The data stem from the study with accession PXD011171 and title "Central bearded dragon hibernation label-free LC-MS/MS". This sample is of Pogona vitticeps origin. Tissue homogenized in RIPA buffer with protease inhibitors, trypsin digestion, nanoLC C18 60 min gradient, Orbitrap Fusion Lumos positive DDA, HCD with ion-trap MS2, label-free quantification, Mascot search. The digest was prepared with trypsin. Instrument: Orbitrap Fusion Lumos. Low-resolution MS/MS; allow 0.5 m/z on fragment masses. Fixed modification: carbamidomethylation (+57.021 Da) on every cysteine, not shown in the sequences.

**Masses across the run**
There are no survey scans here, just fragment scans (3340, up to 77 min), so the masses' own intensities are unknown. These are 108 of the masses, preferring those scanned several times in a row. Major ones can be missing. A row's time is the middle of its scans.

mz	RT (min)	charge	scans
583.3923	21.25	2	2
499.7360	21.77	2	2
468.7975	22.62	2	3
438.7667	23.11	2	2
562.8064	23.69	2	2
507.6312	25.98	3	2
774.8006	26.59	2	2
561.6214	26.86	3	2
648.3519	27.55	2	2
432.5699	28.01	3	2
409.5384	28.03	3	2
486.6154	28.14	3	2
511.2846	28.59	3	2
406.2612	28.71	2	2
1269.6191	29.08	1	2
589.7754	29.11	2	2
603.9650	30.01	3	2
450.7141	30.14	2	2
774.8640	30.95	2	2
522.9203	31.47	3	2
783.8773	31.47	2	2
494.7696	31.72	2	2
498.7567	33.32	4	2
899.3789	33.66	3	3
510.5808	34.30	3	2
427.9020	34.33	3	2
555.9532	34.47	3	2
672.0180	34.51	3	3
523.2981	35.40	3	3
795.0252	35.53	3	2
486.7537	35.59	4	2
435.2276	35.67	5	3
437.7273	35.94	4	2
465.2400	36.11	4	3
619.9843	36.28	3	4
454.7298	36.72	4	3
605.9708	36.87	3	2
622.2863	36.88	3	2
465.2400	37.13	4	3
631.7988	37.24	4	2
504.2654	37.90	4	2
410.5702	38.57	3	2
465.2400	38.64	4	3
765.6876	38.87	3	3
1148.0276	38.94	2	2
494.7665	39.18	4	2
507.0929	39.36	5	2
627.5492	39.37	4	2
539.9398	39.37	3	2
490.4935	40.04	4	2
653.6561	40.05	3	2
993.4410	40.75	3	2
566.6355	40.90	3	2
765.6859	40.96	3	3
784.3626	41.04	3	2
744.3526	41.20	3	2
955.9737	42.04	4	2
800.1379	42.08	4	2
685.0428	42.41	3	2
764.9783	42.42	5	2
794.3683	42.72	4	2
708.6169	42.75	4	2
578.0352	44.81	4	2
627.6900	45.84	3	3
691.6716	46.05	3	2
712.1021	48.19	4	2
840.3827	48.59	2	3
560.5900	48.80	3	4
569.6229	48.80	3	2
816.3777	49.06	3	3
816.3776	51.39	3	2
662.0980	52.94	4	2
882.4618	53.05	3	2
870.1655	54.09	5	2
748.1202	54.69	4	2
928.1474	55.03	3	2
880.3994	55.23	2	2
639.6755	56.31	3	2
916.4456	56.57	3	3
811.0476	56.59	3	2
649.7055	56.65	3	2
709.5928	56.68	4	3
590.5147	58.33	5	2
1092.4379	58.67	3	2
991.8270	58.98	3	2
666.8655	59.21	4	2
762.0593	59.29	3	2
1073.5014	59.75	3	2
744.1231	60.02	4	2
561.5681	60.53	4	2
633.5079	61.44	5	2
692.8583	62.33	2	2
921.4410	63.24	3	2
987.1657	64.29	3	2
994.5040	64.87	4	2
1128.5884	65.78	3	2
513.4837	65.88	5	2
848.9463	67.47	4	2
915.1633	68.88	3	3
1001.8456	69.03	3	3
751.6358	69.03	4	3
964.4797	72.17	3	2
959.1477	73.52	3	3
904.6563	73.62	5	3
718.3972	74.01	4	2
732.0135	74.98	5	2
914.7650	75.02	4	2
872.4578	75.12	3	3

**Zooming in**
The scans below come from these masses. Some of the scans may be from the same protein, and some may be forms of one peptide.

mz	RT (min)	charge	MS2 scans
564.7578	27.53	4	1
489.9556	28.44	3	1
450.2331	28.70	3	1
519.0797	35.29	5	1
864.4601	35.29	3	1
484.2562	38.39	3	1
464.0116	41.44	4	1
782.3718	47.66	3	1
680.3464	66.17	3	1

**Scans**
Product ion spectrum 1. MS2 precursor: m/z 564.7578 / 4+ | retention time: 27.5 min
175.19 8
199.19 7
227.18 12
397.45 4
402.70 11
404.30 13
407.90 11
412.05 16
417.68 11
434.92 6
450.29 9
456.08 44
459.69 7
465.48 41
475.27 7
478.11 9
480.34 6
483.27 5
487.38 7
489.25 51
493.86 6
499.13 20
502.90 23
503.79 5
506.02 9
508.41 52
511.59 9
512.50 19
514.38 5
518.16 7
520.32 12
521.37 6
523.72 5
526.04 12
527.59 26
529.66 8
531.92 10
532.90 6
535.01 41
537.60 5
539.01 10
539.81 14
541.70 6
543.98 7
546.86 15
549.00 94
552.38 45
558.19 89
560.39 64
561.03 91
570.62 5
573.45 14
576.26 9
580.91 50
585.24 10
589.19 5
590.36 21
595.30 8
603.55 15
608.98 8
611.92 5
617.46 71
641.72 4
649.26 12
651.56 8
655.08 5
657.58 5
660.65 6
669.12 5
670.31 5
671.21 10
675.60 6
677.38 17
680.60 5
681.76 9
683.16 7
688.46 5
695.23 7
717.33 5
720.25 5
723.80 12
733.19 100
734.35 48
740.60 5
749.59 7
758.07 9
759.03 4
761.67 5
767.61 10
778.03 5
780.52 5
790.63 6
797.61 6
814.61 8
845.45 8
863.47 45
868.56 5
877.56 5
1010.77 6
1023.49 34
Plausible peptides: {"GRSCDRINHHCEGSSVQTR": 0.99}
From: Thrombospondin-1 isoform X1 (THBS1, A0A6J0TZG4)
Annotation: 549.00: b9²⁺ | 558.19: b5-H2O | 617.46: b10²⁺ | 560.39: prec-H2O⁴⁺ | 508.41: b12³⁺ | 580.91: y10²⁺ | 863.47: y8 | 1023.49: y9 | 527.59: b13³⁺ | 590.36: y5 | 512.50: y9²⁺ | 677.38: y6 | 539.81: b9-H2O²⁺ | 404.30: y3 | 649.26: y11²⁺ | 681.76: y17³⁺ | 576.26: b5 | 845.45: b7 | 175.19: y1 | 877.56: b15²⁺ | 717.33: y7-NH3

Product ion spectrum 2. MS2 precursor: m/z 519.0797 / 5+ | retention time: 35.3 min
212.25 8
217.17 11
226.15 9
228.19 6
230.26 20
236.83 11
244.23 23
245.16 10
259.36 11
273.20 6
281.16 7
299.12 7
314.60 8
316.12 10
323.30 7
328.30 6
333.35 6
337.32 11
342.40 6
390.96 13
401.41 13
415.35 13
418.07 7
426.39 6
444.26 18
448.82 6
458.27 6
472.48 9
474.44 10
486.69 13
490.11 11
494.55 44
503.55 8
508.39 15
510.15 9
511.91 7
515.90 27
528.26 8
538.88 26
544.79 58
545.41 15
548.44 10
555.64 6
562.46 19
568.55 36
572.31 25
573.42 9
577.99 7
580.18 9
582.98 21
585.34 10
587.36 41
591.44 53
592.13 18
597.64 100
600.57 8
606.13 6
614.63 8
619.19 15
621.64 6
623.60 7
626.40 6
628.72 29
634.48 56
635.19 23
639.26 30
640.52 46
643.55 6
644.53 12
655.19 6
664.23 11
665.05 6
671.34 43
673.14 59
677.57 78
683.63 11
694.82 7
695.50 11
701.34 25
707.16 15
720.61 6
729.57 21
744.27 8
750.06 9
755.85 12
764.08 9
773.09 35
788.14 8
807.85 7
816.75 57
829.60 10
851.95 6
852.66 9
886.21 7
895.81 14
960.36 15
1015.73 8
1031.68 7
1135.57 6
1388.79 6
Plausible peptides: {"TKPFAQESASSLGKQSDKETVKPK": 0.99}
From: Ankyrin-3 isoform X1 (ANK3, A0ABM5G0R0)
Annotation: 597.64: y17³⁺ | 673.14: y12²⁺ or b6 | 544.79: y15³⁺ | 816.75: y15²⁺ | 640.52: y18³⁺ | 568.55: y16³⁺ | 773.09: y14²⁺ | 572.31: y5 | 701.34: y6 | 244.23: y2 | 729.57: y13²⁺ | 230.26: b2 | 545.41: b5 | 960.36: b9 | 895.81: y17²⁺ | 415.35: y7²⁺ | 486.69: y13³⁺ | 755.85: y21³⁺ | 644.53: y11²⁺ or b13-NH3²⁺ | 337.32: b6²⁺ | 829.60: y7 | 226.15: y2-H2O | 573.42: y5 iso1 | 528.26: b5-NH3 | 788.14: y22³⁺ | 1031.68: y9 | 299.12: a3 | 273.20: b5²⁺ | 851.95: y16²⁺

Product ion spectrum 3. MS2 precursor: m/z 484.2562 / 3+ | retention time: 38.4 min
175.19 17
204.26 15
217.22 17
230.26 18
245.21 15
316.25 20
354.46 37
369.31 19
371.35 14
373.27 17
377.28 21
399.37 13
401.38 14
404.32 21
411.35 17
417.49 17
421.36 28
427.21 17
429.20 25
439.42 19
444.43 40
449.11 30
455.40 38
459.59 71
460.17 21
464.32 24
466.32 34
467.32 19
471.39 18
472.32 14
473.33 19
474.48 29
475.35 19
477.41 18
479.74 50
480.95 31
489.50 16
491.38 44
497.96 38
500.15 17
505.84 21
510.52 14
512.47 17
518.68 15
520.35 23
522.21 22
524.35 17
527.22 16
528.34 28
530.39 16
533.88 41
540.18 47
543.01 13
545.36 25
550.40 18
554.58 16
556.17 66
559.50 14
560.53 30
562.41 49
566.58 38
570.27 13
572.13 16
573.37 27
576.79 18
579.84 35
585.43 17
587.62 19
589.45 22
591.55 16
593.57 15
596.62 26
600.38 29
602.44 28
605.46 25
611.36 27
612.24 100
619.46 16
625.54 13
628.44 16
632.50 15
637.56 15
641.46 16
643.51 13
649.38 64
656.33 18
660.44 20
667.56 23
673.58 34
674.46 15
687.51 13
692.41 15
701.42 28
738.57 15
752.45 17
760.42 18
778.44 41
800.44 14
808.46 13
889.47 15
Plausible peptides: {"TKPFAQESASSLGK": 0.99}
From: Ankyrin-3 isoform X1 (ANK3, A0ABM5G0R0)
Annotation: 649.38: y7 | 562.41: y6 | 491.38: y5 | 778.44: y8 | 673.58: b6 | 528.34: b5-NH3 | 611.36: y12²⁺ | 545.36: b5 | 404.32: y4 | 473.33: y5-H2O | 230.26: b2 | 524.35: b10²⁺ | 489.50: y10²⁺ | 674.46: b6 iso1 | 889.47: b8 | 204.26: y2

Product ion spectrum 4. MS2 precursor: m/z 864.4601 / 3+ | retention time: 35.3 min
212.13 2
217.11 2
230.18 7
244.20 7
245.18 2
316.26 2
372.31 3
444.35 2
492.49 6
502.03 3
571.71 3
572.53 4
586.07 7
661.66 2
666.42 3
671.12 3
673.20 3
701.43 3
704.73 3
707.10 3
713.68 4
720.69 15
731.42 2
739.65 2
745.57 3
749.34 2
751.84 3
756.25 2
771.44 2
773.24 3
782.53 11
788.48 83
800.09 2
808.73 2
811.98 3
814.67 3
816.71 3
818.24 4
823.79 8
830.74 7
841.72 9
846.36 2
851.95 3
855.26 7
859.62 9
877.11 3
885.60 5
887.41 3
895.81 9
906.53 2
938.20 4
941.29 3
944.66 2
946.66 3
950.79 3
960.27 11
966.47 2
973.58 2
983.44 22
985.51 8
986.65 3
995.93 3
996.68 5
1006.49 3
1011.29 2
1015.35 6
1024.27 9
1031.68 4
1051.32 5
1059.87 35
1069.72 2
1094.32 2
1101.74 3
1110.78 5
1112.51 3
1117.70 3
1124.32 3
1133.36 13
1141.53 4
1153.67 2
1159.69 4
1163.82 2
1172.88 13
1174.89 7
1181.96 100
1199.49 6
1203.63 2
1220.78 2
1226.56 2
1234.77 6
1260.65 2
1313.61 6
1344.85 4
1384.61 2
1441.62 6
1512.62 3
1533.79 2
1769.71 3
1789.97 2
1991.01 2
The same neutral mass as scan 2, in a different charge state and at about the same time. The peaks in common include that scan's y5, y6, y9, y14²⁺, y15²⁺, y16²⁺, y17²⁺ and y22³⁺.
Plausible peptides: {"TKPFAQESASSLGKQSDKETVKPK": 0.99}
From: Ankyrin-3 isoform X1 (ANK3, A0ABM5G0R0)
Annotation: 1181.96: y22²⁺ | 788.48: y22³⁺ | 1059.87: y20²⁺ | 720.69: y13-H2O²⁺ | 1172.88: y22-H2O²⁺ | 1133.36: y21²⁺ | 782.53: y22-H2O³⁺ or y22-NH3³⁺ | 960.27: y18²⁺ | 895.81: y17²⁺ | 1024.27: y19²⁺ | 244.20: y2 | 1174.89: b22²⁺ | 230.18: b2 | 1110.78: b21²⁺ | 1159.69: y10 | 572.53: y5 | 1031.68: y9 | 1344.85: y12 | 851.95: y16²⁺ | 372.31: y3 | 816.71: y15²⁺ | 773.24: y14²⁺ | 701.43: y6 | 212.13: b2-H2O | 1789.97: y17 | 944.66: y8

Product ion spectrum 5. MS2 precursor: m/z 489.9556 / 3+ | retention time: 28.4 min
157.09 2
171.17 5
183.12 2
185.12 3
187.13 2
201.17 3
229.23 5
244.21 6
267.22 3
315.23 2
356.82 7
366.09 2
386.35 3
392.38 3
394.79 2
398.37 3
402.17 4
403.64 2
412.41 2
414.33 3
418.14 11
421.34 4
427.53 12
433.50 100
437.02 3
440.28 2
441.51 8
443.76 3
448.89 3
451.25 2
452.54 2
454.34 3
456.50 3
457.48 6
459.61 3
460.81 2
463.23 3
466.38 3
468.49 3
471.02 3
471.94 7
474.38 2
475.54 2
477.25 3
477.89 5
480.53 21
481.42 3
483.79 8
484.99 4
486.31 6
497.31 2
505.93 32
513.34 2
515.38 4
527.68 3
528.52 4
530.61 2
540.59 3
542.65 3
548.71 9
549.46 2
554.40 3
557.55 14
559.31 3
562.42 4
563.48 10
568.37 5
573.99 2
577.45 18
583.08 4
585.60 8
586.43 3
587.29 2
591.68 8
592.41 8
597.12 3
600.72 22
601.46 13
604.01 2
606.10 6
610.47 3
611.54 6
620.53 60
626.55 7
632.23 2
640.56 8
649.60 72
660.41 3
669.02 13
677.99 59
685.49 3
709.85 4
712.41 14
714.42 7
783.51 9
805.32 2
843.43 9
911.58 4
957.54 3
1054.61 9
Plausible peptides: {"AVPSTTKAPTKAAPK": 0.99}
From: Large ribosomal subunit protein eL24 (RPL24, A0A6J0T3J2)
Annotation: 433.50: y13³⁺ | 649.60: y13²⁺ | 600.72: y12²⁺ | 577.45: b12²⁺ | 557.55: y11²⁺ | 712.41: y7 | 427.53: b9²⁺ | 418.14: b9-H2O²⁺ | 548.71: y11-H2O²⁺ or y11-NH3²⁺ | 783.51: y8 | 244.21: y2 | 171.17: b2 | 911.58: y9 | 685.49: b7 | 386.35: y4 | 315.23: y3

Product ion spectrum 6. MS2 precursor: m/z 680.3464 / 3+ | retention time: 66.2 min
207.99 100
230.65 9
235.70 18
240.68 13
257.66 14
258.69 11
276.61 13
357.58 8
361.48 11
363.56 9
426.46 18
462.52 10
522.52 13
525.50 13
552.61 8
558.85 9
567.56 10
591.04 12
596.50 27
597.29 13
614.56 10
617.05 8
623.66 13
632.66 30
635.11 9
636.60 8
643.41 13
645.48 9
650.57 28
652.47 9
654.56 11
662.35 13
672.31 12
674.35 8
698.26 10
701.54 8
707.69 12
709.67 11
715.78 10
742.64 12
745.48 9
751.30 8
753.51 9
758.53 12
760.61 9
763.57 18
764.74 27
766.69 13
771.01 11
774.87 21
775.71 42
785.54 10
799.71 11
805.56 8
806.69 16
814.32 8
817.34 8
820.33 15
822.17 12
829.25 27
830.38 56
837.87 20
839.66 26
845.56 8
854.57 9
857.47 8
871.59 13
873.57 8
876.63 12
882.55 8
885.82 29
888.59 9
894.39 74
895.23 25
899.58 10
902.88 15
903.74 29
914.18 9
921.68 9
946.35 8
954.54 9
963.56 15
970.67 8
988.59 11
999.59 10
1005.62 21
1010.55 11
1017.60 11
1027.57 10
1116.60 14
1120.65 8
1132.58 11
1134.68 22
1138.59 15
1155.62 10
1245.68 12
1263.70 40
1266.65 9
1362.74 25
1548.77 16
Plausible peptides: {"SFQQWVEENKLKFQDL": 0.99}
From: NmrA-like family domain-containing protein 1 (LOC110091286, A0ABM5FIF1)
Annotation: 830.38: y13-H2O²⁺ or y13-NH3²⁺ | 1263.70: y10 | 632.66: y10²⁺ | 1362.74: y11 | 1134.68: y9 | 774.87: y12²⁺ | 1005.62: y8 | 763.57: y6 | 1548.77: y12 | 988.59: y8-NH3 | 954.54: b15²⁺ | 745.48: y6-H2O | 873.57: y7-H2O | 636.60: b15³⁺

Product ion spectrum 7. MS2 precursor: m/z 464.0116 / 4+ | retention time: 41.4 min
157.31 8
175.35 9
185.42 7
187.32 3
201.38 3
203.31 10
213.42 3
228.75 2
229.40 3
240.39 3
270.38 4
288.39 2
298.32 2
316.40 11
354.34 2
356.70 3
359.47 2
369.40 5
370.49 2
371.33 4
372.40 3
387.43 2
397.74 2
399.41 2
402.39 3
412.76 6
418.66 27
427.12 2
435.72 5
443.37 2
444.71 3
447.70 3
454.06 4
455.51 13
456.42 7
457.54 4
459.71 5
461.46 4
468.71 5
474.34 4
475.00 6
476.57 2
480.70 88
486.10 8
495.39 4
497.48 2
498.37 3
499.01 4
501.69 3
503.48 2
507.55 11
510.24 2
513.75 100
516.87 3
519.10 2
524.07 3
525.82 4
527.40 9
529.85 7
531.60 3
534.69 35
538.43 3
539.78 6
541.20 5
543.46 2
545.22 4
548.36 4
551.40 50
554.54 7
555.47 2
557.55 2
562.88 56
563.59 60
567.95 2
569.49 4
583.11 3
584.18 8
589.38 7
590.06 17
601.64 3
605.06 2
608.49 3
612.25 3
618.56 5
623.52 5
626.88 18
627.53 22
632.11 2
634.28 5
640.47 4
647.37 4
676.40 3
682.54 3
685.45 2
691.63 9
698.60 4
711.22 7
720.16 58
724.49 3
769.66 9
Plausible peptides: {"SDLVGEKGPTQTPVRLR": 0.99}
From: SURF1-like protein (SURF1, A0A6J0TUF1)
Annotation: 513.75: y14³⁺ | 480.70: y13³⁺ | 720.16: y13²⁺ | 562.88: y10²⁺ | 551.40: y15³⁺ | 534.69: y9²⁺ | 418.66: y11³⁺ | 626.88: y11²⁺ | 316.40: b3 | 203.31: b2 | 691.63: y12²⁺ | 175.35: y1 | 769.66: y14²⁺ | 157.31: y1-H2O | 543.46: y4

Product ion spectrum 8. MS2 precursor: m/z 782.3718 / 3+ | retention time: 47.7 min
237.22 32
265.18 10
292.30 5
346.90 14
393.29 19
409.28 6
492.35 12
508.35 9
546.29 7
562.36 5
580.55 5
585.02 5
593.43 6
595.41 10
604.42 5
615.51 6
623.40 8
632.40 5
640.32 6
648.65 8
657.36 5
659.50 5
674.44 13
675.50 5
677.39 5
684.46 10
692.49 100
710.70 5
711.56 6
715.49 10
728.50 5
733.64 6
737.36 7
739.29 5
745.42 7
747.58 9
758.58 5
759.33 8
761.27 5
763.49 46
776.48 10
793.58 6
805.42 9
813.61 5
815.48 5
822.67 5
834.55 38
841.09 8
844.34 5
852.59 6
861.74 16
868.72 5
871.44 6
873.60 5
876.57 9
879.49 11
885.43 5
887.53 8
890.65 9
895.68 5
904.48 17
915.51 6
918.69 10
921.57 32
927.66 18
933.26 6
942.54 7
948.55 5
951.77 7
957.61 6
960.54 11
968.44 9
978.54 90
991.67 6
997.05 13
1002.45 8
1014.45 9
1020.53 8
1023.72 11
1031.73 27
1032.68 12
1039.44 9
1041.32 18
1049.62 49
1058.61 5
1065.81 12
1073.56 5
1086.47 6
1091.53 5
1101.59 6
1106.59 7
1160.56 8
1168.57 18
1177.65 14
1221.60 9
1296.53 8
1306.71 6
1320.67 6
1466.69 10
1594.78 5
Plausible peptides: {"TYQVMKQCEQAGSAAPSVFSR": 0.99}
From: Musculoskeletal embryonic nuclear protein 1 (LOC110080623, A0A6J0U215)
Annotation: 692.49: y6 | 978.54: y10 | 1049.62: y11 | 763.49: y7 | 834.55: y8 | 237.22: a2 | 921.57: y9 | 393.29: b3 | 1041.32: y19²⁺ | 927.66: y17²⁺ | 1168.57: b9 | 904.48: y9-NH3 | 1177.65: y12 | 346.90: y6²⁺ | 674.44: y6-H2O | 492.35: b4 | 879.49: b7 | 595.41: y5 | 684.46: b11²⁺ | 918.69: y17-H2O²⁺ | 265.18: b2 | 1466.69: y14 | 776.48: prec-H2O³⁺ | 747.58: b13-H2O²⁺ | 1039.44: b8 | 508.35: y4 | 1296.53: b10 | 623.40: b5 | 745.42: y7-H2O | 1306.71: y13 | 409.28: y3 | 1594.78: y15 | 675.50: y6-H2O iso1 | 585.02: b9²⁺

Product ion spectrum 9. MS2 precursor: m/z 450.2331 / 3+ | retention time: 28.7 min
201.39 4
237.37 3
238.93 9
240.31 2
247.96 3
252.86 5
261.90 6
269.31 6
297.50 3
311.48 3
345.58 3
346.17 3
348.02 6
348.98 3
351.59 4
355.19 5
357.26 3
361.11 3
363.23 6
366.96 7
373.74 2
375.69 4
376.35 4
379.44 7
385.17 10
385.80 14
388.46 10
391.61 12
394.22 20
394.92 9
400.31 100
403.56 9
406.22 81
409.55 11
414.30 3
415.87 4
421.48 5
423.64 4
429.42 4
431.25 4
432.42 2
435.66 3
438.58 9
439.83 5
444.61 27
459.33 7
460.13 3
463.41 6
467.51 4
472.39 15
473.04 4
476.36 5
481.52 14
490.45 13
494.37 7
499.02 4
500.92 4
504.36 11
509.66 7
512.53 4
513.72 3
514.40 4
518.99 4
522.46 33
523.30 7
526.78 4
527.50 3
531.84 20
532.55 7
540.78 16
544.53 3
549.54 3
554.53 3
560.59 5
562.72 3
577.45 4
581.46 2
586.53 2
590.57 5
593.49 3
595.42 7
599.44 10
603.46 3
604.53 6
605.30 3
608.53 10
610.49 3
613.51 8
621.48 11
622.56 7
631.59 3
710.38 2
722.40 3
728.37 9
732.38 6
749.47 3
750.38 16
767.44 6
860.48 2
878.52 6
Plausible peptides: {"EVRHVEKTTYS": 0.99}
From: Ankyrin-3 isoform X1 (ANK3, A0ABM5G0R0)
Annotation: 522.46: b4 | 444.61: prec-H2O³⁺ | 531.84: b9-H2O²⁺ | 540.78: b9²⁺ | 750.38: b6 | 481.52: b8-H2O²⁺ | 490.45: b8²⁺ | 504.36: b4-H2O | 621.48: b5 | 599.44: y5 | 385.17: b3 | 728.37: y6 | 523.30: b4 iso1 | 878.52: b7

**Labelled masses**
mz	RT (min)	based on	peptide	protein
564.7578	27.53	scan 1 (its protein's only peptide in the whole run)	GRSCDRINHHCEGSSVQTR	THBS1 (rests on one peptide)
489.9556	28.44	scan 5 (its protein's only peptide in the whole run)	AVPSTTKAPTKAAPK	RPL24 (rests on one peptide)
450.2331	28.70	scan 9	EVRHVEKTTYS	ANK3
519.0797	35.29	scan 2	TKPFAQESASSLGKQSDKETVKPK	ANK3
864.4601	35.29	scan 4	TKPFAQESASSLGKQSDKETVKPK	ANK3
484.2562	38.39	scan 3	TKPFAQESASSLGK	ANK3
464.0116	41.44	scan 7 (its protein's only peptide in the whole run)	SDLVGEKGPTQTPVRLR	SURF1 (rests on one peptide)
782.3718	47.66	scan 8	TYQVMKQCEQAGSAAPSVFSR	Musculoskeletal embryonic nuclear protein 1 (A0A6J0U215)
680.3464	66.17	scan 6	SFQQWVEENKLKFQDL	NmrA-like family domain-containing protein 1 (A0ABM5FIF1)

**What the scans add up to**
- Scans 2, 3, 4 and 9: 3 peptides of Ankyrin-3 isoform X1 (ANK3, A0ABM5G0R0). These scans cover residues 4240-4263 and 4427-4437 of its 4437 residues.